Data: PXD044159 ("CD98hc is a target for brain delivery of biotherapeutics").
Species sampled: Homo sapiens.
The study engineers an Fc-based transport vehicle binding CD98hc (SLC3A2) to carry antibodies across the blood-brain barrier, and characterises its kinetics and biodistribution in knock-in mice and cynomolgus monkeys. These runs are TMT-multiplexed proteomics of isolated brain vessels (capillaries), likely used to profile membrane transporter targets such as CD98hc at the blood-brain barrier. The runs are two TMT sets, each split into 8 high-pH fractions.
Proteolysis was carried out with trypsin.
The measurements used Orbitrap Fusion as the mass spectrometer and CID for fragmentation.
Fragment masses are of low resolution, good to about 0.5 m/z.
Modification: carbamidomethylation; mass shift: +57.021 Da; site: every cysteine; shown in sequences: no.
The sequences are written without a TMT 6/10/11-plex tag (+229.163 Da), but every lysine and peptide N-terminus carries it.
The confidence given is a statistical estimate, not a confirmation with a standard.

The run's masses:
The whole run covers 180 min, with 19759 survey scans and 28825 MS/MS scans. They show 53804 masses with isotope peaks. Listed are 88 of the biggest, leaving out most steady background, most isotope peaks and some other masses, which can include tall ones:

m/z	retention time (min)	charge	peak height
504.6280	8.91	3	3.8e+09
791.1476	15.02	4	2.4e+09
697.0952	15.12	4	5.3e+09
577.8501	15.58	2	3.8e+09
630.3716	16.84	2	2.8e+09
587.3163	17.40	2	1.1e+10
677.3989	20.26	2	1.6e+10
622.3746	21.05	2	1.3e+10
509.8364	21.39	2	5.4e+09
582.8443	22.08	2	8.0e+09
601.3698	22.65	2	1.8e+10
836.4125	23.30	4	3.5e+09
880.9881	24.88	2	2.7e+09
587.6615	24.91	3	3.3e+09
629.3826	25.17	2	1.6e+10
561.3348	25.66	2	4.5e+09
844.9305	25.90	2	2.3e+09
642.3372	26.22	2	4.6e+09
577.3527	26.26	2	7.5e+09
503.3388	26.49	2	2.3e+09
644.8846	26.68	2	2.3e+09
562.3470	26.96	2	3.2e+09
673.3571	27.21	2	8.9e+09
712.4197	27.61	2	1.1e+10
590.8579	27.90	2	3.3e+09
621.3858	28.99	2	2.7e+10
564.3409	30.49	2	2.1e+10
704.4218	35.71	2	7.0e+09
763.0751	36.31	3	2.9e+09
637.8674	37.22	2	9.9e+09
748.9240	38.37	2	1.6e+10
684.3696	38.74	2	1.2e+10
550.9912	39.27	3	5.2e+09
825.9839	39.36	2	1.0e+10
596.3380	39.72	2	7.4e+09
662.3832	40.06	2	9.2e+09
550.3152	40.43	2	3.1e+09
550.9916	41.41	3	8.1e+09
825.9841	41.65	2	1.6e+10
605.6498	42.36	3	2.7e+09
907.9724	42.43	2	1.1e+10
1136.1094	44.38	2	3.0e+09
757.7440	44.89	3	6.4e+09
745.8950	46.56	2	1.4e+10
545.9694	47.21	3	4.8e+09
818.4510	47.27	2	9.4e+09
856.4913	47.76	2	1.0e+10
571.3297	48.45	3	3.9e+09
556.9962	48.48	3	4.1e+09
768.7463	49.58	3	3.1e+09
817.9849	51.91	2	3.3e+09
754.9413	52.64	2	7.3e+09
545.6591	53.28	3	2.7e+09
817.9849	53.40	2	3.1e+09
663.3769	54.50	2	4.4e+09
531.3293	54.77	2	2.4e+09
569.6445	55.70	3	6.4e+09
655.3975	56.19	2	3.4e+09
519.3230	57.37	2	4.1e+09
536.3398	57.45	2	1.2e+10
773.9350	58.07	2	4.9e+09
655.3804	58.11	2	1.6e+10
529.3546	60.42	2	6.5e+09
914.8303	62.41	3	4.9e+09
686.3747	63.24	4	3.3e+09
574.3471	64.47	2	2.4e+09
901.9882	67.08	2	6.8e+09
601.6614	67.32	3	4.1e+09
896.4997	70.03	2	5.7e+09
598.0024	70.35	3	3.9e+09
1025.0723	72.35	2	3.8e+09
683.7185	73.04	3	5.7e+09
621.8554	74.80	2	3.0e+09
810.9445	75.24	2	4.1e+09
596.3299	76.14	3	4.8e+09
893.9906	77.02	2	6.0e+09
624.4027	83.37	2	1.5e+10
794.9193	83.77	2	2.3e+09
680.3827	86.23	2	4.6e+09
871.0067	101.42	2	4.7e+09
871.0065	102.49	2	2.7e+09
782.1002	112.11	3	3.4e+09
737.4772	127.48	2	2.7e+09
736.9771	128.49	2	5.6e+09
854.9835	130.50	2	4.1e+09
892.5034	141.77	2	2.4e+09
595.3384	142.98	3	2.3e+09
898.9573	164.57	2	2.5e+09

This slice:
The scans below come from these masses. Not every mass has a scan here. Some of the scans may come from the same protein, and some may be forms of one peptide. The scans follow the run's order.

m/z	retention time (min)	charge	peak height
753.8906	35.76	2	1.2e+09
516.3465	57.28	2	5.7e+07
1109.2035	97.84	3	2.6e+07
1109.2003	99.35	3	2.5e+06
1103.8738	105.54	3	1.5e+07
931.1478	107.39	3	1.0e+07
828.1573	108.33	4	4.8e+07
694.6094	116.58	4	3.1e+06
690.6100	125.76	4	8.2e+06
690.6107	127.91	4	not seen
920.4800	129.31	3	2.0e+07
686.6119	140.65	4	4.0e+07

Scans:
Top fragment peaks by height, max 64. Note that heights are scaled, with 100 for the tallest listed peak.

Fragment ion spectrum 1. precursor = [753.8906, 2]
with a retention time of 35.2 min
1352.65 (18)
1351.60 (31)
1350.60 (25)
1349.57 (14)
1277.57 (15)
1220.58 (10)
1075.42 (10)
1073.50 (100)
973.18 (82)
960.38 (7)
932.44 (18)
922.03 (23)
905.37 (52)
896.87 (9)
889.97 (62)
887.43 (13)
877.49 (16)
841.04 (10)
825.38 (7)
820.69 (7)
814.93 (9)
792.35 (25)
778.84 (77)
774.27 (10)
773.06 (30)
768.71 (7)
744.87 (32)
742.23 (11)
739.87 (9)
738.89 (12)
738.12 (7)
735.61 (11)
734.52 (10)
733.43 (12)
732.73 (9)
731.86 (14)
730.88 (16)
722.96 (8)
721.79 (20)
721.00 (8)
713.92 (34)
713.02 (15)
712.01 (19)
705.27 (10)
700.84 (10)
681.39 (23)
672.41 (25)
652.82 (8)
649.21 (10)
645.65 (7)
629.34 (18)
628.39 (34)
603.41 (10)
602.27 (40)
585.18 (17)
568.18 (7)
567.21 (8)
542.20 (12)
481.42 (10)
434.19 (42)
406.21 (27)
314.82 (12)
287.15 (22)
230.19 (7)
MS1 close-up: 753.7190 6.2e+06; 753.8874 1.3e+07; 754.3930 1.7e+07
Best match: GFP[Oxidation]GTSLP[Oxidation]GP[Oxidation]SGR (favoured, 75%)
From: Collagen alpha-1(IV) chain (COL4A1, P02462), if the peptide is right
Matched peaks: y6 602.27, y10 960.38, y11 +P[Oxidation] 1073.50, y12 +F 1220.58, b1 +G 287.15, b2 +F 434.19, b5 +P[Oxidation]GT 705.27, b6 +S 792.35, b7 +L 905.37, b9 +P[Oxidation]G 1075.42, y6-NH3 585.18, b7-H2O 887.43, a2 406.21, a7 877.49, precursor-H2O²⁺ 744.87, y6 M+1 603.41

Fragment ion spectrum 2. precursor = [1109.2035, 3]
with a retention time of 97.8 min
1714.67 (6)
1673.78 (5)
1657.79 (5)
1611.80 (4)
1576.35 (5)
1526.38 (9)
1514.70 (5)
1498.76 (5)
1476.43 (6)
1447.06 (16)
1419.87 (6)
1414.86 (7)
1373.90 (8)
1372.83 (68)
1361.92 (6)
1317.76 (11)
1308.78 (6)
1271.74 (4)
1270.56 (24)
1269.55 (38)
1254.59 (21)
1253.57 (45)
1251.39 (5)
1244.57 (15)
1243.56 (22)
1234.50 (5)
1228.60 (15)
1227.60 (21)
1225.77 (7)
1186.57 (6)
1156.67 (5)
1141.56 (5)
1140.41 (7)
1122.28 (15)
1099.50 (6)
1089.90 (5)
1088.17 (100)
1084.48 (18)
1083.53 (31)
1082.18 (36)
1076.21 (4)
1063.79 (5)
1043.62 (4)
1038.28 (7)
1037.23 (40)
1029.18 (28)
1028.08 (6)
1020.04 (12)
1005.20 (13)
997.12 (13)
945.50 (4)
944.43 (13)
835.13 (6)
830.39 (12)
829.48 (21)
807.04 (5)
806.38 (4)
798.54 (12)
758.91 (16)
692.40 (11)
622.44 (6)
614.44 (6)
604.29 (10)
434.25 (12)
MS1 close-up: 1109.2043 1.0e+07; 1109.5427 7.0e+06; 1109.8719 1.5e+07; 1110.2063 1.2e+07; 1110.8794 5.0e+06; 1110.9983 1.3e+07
Best match: GFP[Oxidation]GPP[Oxidation]GPDGLP[Oxidation]GSM[Oxidation]GP[Oxidation]PGTP[Oxidation]SVDHGFLVTR (outside chance, 30%); else GFP[Oxidation]GP[Oxidation]PGPDGLP[Oxidation]GSM[Oxidation]GPP[Oxidation]GTP[Oxidation]SVDHGFLVTR (outside chance, 25%); else GFP[Oxidation]GP[Oxidation]PGPDGLP[Oxidation]GSM[Oxidation]GP[Oxidation]P[Oxidation]GTPSVDHGFLVTR (outside chance, 10%)
From: Collagen alpha-1(IV) chain (COL4A1, P02462), if the peptide is right
Matched peaks, assuming the first: y6 692.40, y7 +H 829.48, y8 +D 944.43, y9 +V 1043.62, y11 +P[Oxidation]S 1243.56, y11²⁺ 622.44, y14 +PGT 1498.76, y15 +P[Oxidation] 1611.80, y15²⁺ 806.38, y16²⁺ +G 835.13, y20²⁺ 1037.23, y22²⁺ +GL 1122.28, y29²⁺ 1447.06, b2 +GF 434.25, b4 +P[Oxidation]G 604.29, b9 1083.53, b10 +G 1140.41, b11 +L 1253.57, b15 1657.79, b16 +G 1714.67, b25²⁺ 1317.76, b27²⁺ +GF 1419.87, b28²⁺ +L 1476.43, b30²⁺ +VT 1576.35, y20-H2O²⁺ 1028.08, y7 M+1 830.39, y8 M+1 945.50, b9 M+1 1084.48, b10 M+1 1141.56, y11 M+1 1244.57, b11 M+1 1254.59

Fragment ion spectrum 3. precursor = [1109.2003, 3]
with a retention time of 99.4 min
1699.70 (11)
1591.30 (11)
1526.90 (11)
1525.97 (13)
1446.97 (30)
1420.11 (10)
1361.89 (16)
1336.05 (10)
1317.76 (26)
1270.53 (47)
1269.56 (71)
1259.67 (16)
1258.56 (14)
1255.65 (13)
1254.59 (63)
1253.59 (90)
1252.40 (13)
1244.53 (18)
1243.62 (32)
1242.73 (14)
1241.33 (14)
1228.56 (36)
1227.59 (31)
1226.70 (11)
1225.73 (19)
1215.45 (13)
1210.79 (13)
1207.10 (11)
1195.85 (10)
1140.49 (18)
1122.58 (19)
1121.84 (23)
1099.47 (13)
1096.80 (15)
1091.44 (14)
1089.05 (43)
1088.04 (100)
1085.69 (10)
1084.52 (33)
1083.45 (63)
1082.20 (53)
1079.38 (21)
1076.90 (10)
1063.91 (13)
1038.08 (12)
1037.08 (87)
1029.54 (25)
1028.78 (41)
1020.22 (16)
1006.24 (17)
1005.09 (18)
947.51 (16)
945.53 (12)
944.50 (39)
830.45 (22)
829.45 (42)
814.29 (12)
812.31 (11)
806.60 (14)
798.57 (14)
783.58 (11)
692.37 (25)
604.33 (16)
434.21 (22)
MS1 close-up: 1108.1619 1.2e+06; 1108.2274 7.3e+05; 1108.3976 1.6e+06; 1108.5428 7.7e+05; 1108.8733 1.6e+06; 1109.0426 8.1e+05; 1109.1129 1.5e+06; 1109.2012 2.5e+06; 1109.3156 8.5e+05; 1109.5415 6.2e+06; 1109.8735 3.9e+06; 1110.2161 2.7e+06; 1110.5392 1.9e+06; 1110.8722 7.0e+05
Best match: GFP[Oxidation]GPP[Oxidation]GPDGLP[Oxidation]GSM[Oxidation]GPP[Oxidation]GTP[Oxidation]SVDHGFLVTR (outside chance, 35%)
From: Collagen alpha-1(IV) chain (COL4A1, P02462), if the peptide is right
Matched peaks: y6 692.37, y7 +H 829.45, y8 +D 944.50, y11 +P[Oxidation]SV 1243.62, y15²⁺ 806.60, y20²⁺ 1037.08, y24²⁺ 1228.56, y27²⁺ +PP[Oxidation]G 1361.89, y29²⁺ +P[Oxidation]G 1446.97, b2 +GF 434.21, b4 +P[Oxidation]G 604.33, b6 +PP[Oxidation] 814.29, b9 +GPD 1083.45, b10 +G 1140.49, b11 +L 1253.59, b25²⁺ 1317.76, b27²⁺ +GF 1420.11, b29²⁺ +LV 1525.97, y7 M+1 830.45, y8 M+1 945.53, b9 M+1 1084.52, y11 M+1 1244.53, b11 M+1 1254.59

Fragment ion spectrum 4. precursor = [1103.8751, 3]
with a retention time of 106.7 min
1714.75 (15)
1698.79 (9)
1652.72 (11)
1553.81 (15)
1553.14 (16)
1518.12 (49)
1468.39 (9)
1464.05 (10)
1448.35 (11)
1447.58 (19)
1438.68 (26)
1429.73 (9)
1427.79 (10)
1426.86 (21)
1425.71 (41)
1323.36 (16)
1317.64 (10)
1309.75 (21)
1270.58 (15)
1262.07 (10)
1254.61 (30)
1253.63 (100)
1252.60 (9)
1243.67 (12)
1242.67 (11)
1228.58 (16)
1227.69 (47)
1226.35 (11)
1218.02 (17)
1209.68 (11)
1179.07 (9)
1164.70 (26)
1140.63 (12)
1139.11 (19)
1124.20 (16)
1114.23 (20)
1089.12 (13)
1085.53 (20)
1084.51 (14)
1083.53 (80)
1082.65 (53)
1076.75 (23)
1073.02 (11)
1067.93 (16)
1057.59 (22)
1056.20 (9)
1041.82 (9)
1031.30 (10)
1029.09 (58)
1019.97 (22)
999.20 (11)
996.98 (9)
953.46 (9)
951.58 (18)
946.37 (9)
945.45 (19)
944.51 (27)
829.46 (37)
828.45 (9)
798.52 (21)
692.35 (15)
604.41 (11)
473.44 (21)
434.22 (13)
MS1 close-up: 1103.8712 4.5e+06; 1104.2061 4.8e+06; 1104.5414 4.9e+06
Best match: GFP[Oxidation]GPP[Oxidation]GPDGLP[Oxidation]GSM[Oxidation]GP[Oxidation]PGTPSVDHGFLVTR (outside chance, 25%); else GFP[Oxidation]GPPGP[Oxidation]DGLP[Oxidation]GSM[Oxidation]GPP[Oxidation]GTPSVDHGFLVTR (outside chance, 10%)
From: Collagen alpha-1(IV) chain (COL4A1, P02462), if the peptide is right
Matched peaks, assuming the first: y6 692.35, y7 +H 829.46, y8 +D 944.51, y11 +PSV 1227.69, y15²⁺ 798.52, y16 +G 1652.72, y20²⁺ 1029.09, y21²⁺ +L 1085.53, y22²⁺ +G 1114.23, y29²⁺ 1438.68, b2 +GF 434.22, b4 +P[Oxidation]G 604.41, b9 1083.53, b10 +G 1140.63, b11 +L 1253.63, b16 1714.75, b25²⁺ 1309.75, b28²⁺ +GFL 1468.39, b29²⁺ +V 1518.12, y11-H2O 1209.68, y20-H2O²⁺ 1019.97, y29-H2O²⁺ 1429.73, y8 M+1 945.45, b9 M+1 1084.51, y11 M+1 1228.58, b11 M+1 1254.61

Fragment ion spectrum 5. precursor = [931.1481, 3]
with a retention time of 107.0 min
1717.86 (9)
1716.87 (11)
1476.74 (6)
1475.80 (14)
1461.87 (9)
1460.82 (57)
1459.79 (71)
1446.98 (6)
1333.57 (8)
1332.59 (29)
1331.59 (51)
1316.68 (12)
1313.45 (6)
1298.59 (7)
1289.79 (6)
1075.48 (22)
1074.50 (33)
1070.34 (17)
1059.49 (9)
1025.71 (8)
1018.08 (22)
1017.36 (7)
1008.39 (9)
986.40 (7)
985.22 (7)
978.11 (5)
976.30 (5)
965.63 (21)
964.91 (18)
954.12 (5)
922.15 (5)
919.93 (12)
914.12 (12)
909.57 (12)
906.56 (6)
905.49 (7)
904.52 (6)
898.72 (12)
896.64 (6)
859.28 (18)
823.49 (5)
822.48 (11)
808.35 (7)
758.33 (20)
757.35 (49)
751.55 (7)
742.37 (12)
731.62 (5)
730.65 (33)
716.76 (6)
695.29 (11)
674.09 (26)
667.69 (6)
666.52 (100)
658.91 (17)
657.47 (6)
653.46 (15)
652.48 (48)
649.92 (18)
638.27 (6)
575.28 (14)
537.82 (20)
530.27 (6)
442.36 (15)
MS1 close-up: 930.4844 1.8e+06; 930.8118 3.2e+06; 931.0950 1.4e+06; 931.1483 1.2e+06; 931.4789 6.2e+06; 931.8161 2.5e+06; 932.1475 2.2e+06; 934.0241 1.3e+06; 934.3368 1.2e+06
Best match: IVPLP[Oxidation]GPP[Oxidation]GAEGLP[Oxidation]GSP[Oxidation]GFP[Oxidation]GP[Oxidation]QGDR (outside chance, 35%)
From: Collagen alpha-1(IV) chain (COL4A1, P02462), if the peptide is right
Matched peaks: y7 758.33, y8 +F 905.49, y10 +P[Oxidation]G 1075.48, y13²⁺ +P[Oxidation]GS 666.52, y22²⁺ 1070.34, b2 +IV 442.36, b4 +PL 652.48, b6 +P[Oxidation]G 822.48, b11 1289.79, b12²⁺ +G 674.09, b13 +L 1459.79, b13²⁺ 730.65, b16 +P[Oxidation]GS 1716.87, b16²⁺ 859.28, b20²⁺ 1074.50, b4 M+1 653.46, b6 M+1 823.49, b13 M+1 1460.82, b16 M+1 1717.86

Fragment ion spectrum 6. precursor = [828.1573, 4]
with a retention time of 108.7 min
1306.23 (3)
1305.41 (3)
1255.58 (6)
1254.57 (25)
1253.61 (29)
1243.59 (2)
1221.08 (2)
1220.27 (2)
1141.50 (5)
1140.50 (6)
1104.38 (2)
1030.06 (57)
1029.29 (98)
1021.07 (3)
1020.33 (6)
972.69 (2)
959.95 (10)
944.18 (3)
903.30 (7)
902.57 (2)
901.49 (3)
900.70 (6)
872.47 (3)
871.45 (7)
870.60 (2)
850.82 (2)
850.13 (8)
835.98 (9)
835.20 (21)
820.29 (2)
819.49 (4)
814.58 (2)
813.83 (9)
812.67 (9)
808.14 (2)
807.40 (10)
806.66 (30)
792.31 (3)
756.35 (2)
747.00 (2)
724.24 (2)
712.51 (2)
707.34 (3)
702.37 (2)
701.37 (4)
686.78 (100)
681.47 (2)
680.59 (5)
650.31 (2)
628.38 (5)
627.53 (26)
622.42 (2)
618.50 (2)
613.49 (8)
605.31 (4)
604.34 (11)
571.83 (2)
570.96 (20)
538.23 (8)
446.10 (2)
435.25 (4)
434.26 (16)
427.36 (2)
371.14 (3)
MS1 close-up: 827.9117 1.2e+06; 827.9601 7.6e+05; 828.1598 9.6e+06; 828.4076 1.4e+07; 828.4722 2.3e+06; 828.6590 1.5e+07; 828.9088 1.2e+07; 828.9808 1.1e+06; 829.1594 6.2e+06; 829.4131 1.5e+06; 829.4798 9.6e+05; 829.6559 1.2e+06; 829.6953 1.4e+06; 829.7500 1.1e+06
Best match: GFP[Oxidation]GPP[Oxidation]GPDGLP[Oxidation]GSMGPP[Oxidation]GTP[Oxidation]SVDHGFLVTR (outside chance, 30%)
From: Collagen alpha-1(IV) chain (COL4A1, P02462), if the peptide is right
Matched peaks: y11²⁺ 622.42, y15²⁺ 806.66, y15³⁺ 538.23, y16²⁺ +G 835.20, y18²⁺ +SM 944.18, y19²⁺ +G 972.69, y20²⁺ +P[Oxidation] 1029.29, y20³⁺ 686.78, y24²⁺ 1220.27, b2 +GF 434.26, b4 +P[Oxidation]G 604.34, b5 +P 701.37, b7 +P[Oxidation]G 871.45, b10 +PDG 1140.50, b10²⁺ 570.96, b11 +L 1253.61, b11²⁺ 627.53, b16²⁺ 850.13, b15-H2O²⁺ 812.67, b2 M+1 435.25, b4 M+1 605.31, b5 M+1 702.37, b7 M+1 872.47, b10 M+1 1141.50, b11 M+1 1254.57

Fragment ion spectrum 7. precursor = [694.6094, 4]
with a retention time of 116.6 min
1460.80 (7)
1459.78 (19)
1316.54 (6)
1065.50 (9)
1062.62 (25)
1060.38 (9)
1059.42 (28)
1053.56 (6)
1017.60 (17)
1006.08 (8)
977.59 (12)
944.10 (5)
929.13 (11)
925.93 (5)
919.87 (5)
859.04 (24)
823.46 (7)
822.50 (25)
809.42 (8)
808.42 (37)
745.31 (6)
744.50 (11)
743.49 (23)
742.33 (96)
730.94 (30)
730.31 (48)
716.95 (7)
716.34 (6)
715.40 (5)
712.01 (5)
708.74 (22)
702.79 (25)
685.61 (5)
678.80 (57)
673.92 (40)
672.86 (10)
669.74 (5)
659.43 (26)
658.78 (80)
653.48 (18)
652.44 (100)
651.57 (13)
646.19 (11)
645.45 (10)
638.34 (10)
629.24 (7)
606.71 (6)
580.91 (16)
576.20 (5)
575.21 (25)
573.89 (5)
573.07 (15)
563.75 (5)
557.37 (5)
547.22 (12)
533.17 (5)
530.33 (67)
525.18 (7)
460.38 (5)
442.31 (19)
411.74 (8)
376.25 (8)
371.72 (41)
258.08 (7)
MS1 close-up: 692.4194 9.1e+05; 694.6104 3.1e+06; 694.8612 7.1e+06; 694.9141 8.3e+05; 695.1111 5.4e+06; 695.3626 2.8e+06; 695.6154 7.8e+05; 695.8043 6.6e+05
Best match: IVPLP[Oxidation]GPP[Oxidation]GAEGLP[Oxidation]GSP[Oxidation]GFP[Oxidation]GPQGDR (favoured, 70%)
From: Collagen alpha-1(IV) chain (COL4A1, P02462), if the peptide is right
Matched peaks: y6 629.24, y7 +P[Oxidation] 742.33, y7²⁺ 371.72, y10 +P[Oxidation]GF 1059.42, y10²⁺ 530.33, y13 +P[Oxidation]GS 1316.54, y13²⁺ 658.78, y14²⁺ +L 715.40, y16²⁺ +EG 808.42, y19²⁺ +P[Oxidation]GA 929.13, y20²⁺ +P 977.59, y21²⁺ +G 1006.08, y22²⁺ +P[Oxidation] 1062.62, b2 +IV 442.31, b4 +PL 652.44, b6 +P[Oxidation]G 822.50, b6²⁺ 411.74, b10²⁺ 580.91, b11²⁺ +E 645.45, b12²⁺ +G 673.92, b13 +L 1459.78, b13²⁺ 730.31, b16²⁺ +P[Oxidation]GS 859.04, b18²⁺ +P[Oxidation]G 944.10, b19²⁺ +F 1017.60, y19-H2O²⁺ 919.87, y22-H2O²⁺ 1053.56, b20-H2O²⁺ or b20-NH3²⁺ 1065.50, b4 M+1 653.48, y7 M+1 743.49, b6 M+1 823.46, y10 M+1 1060.38, b13 M+1 1460.80

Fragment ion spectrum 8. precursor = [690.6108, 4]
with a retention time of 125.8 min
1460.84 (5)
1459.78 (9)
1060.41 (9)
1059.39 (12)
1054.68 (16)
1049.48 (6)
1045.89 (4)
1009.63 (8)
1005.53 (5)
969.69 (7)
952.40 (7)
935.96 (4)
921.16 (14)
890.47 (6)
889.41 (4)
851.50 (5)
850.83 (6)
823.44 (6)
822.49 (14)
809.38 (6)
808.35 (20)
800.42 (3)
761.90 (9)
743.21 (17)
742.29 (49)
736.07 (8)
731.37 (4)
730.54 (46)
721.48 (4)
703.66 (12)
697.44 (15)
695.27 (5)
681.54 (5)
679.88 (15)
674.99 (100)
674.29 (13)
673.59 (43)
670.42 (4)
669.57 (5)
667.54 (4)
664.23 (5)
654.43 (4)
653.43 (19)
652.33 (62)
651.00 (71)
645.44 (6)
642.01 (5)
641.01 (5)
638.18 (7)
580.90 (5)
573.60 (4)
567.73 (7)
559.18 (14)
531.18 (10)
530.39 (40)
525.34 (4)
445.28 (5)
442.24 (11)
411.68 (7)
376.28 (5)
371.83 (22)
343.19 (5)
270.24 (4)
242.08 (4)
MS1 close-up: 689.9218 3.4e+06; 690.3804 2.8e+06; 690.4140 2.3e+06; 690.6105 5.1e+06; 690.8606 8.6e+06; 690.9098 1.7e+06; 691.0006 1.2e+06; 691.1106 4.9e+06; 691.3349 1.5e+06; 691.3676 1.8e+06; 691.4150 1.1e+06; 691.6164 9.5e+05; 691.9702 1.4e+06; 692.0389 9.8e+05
Best match: IVPLP[Oxidation]GPP[Oxidation]GAEGLPGSP[Oxidation]GFP[Oxidation]GPQGDR (favoured, 70%)
From: Collagen alpha-1(IV) chain (COL4A1, P02462), if the peptide is right
Matched peaks: y7 742.29, y7²⁺ 371.83, y8 +F 889.41, y8²⁺ 445.28, y10 +P[Oxidation]G 1059.39, y10²⁺ 530.39, y13²⁺ +PGS 651.00, y15²⁺ +GL 736.07, y16²⁺ +E 800.42, y19²⁺ +P[Oxidation]GA 921.16, y20²⁺ +P 969.69, y22²⁺ +P[Oxidation]G 1054.68, b1 +I 343.19, b2 +V 442.24, b4 +PL 652.33, b6 +P[Oxidation]G 822.49, b13 1459.78, b13²⁺ 730.54, b16²⁺ +PGS 850.83, b18²⁺ +P[Oxidation]G 935.96, b19²⁺ +F 1009.63, b13-H2O²⁺ 721.48, b4 M+1 653.43, y7 M+1 743.21, b6 M+1 823.44, y10 M+1 1060.41, b13 M+1 1460.84

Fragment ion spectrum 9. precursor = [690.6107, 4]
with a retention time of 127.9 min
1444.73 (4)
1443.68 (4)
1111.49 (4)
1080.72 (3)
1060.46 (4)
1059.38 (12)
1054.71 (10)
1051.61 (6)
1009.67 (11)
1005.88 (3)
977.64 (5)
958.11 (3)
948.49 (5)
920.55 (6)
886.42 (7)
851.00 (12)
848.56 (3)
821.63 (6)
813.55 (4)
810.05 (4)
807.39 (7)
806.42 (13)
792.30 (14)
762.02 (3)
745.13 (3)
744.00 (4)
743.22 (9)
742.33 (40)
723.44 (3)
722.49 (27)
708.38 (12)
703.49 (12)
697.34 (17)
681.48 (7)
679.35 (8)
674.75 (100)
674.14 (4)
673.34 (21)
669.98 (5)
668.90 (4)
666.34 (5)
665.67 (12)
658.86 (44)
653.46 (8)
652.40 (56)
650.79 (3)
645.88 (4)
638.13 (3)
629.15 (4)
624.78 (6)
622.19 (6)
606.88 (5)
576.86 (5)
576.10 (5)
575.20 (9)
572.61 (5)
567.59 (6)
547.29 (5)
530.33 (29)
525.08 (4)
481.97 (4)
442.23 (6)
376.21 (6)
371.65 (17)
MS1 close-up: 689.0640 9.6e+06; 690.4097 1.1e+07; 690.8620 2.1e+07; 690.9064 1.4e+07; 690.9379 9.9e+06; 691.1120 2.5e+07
Best match: IVPLPGPP[Oxidation]GAEGLP[Oxidation]GSP[Oxidation]GFP[Oxidation]GPQGDR (outside chance, 35%)
From: Collagen alpha-1(IV) chain (COL4A1, P02462), if the peptide is right
Matched peaks: y6 629.15, y7 +P[Oxidation] 742.33, y7²⁺ 371.65, y10 +P[Oxidation]GF 1059.38, y10²⁺ 530.33, y13²⁺ +P[Oxidation]GS 658.86, y20²⁺ 977.64, y21²⁺ +G 1005.88, y22²⁺ +P 1054.71, b2 +IV 442.23, b4 +PL 652.40, b6 +PG 806.42, b13 1443.68, b13²⁺ 722.49, b16²⁺ +P[Oxidation]GS 851.00, b19²⁺ +P[Oxidation]GF 1009.67, b4 M+1 653.46, y7 M+1 743.22, y10 M+1 1060.46, b13 M+1 1444.73

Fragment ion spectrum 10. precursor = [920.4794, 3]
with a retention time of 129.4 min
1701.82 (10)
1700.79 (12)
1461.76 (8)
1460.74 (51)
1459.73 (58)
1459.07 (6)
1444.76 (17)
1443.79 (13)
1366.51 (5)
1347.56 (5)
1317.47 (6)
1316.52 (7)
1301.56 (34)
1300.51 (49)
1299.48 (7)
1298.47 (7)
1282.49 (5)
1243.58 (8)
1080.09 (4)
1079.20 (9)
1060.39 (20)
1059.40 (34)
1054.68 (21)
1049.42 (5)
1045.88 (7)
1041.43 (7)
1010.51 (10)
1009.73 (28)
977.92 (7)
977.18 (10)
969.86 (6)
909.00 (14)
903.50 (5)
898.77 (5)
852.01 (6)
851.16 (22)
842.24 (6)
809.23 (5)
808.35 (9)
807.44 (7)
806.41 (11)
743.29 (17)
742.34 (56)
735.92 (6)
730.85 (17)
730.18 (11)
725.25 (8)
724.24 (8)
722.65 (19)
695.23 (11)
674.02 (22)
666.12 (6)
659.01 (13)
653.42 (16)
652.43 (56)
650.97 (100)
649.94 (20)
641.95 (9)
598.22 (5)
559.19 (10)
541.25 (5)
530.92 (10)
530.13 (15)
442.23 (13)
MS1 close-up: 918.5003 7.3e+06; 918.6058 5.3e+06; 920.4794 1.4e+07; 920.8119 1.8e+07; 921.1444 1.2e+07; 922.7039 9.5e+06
Best match: IVPLPGPP[Oxidation]GAEGLP[Oxidation]GSP[Oxidation]GFP[Oxidation]GPQGDR (outside chance, 25%)
From: Collagen alpha-1(IV) chain (COL4A1, P02462), if the peptide is right
Matched peaks: y7 742.34, y10 +P[Oxidation]GF 1059.40, y10²⁺ 530.13, y13 +P[Oxidation]GS 1316.52, y13²⁺ 659.01, y16²⁺ +EGL 808.35, y20²⁺ 977.92, y22²⁺ +PG 1054.68, b2 +IV 442.23, b4 +PL 652.43, b6 +PG 806.41, b7 +P 903.50, b13 1443.79, b13²⁺ 722.65, b16 +P[Oxidation]GS 1700.79, b16²⁺ 851.16, b19²⁺ +P[Oxidation]GF 1009.73, y7-H2O 724.24, y10-H2O 1041.43, y13-H2O 1298.47, y13-NH3 1299.48, y13-H2O²⁺ 649.94, b4 M+1 653.42, y7 M+1 743.29, y10 M+1 1060.39, y13 M+1 1317.47, b16 M+1 1701.82

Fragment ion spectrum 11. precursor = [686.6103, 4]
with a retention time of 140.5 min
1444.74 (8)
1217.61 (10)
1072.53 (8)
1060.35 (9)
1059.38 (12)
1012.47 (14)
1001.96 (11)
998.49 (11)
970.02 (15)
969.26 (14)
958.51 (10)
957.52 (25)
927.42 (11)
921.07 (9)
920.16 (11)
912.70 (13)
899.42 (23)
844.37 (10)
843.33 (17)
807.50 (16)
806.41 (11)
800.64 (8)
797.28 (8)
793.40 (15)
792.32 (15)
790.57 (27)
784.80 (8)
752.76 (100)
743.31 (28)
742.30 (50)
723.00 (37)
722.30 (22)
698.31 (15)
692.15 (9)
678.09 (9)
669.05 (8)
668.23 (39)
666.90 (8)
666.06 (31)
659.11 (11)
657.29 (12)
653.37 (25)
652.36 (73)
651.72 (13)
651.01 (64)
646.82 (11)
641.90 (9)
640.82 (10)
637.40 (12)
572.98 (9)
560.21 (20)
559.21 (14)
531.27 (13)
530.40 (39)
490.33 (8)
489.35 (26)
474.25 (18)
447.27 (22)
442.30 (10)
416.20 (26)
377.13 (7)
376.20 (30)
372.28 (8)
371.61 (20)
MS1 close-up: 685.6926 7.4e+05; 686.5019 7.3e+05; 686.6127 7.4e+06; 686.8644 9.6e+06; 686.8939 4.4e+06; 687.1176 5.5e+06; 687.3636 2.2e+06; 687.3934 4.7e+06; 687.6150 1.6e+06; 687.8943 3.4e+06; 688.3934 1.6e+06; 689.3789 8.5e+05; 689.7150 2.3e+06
Best match: IVPLPGPP[Oxidation]GAEGLPGSP[Oxidation]GFP[Oxidation]GPQGDR (outside chance, 30%)
From: Collagen alpha-1(IV) chain (COL4A1, P02462), if the peptide is right
Matched peaks: y7 742.30, y10 +P[Oxidation]GF 1059.38, y10²⁺ 530.40, y13²⁺ +PGS 651.01, y16²⁺ +EGL 800.64, b2 +IV 442.30, b4 +PL 652.36, b6 +PG 806.41, b12²⁺ 666.06, b13²⁺ +L 722.30, b16²⁺ +PGS 843.33, b17²⁺ +P[Oxidation] 899.42, b19²⁺ +GF 1001.96, b15-H2O²⁺ 790.57, b4 M+1 653.37, y7 M+1 743.31, y10 M+1 1060.35

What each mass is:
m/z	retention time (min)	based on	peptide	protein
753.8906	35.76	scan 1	GFP[Oxidation]GTSLP[Oxidation]GP[Oxidation]SGR (uncertain)	COL4A1, if the peptide is right
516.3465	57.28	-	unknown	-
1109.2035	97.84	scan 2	GFP[Oxidation]GPP[Oxidation]GPDGLP[Oxidation]GSM[Oxidation]GP[Oxidation]PGTP[Oxidation]SVDHGFLVTR (only a guess)	COL4A1, if the peptide is right
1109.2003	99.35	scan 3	GFP[Oxidation]GPP[Oxidation]GPDGLP[Oxidation]GSM[Oxidation]GPP[Oxidation]GTP[Oxidation]SVDHGFLVTR (only a guess)	COL4A1, if the peptide is right
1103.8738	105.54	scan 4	GFP[Oxidation]GPP[Oxidation]GPDGLP[Oxidation]GSM[Oxidation]GP[Oxidation]PGTPSVDHGFLVTR (only a guess)	COL4A1, if the peptide is right
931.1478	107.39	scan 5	IVPLP[Oxidation]GPP[Oxidation]GAEGLP[Oxidation]GSP[Oxidation]GFP[Oxidation]GP[Oxidation]QGDR (only a guess)	COL4A1, if the peptide is right
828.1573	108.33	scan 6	GFP[Oxidation]GPP[Oxidation]GPDGLP[Oxidation]GSMGPP[Oxidation]GTP[Oxidation]SVDHGFLVTR (only a guess)	COL4A1, if the peptide is right
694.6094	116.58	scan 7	IVPLP[Oxidation]GPP[Oxidation]GAEGLP[Oxidation]GSP[Oxidation]GFP[Oxidation]GPQGDR (uncertain)	COL4A1, if the peptide is right
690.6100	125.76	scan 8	IVPLP[Oxidation]GPP[Oxidation]GAEGLPGSP[Oxidation]GFP[Oxidation]GPQGDR (uncertain)	COL4A1, if the peptide is right
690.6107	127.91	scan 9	IVPLPGPP[Oxidation]GAEGLP[Oxidation]GSP[Oxidation]GFP[Oxidation]GPQGDR (only a guess)	COL4A1, if the peptide is right
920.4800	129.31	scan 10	IVPLPGPP[Oxidation]GAEGLP[Oxidation]GSP[Oxidation]GFP[Oxidation]GPQGDR (only a guess)	COL4A1, if the peptide is right
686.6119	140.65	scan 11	IVPLPGPP[Oxidation]GAEGLPGSP[Oxidation]GFP[Oxidation]GPQGDR (only a guess)	COL4A1, if the peptide is right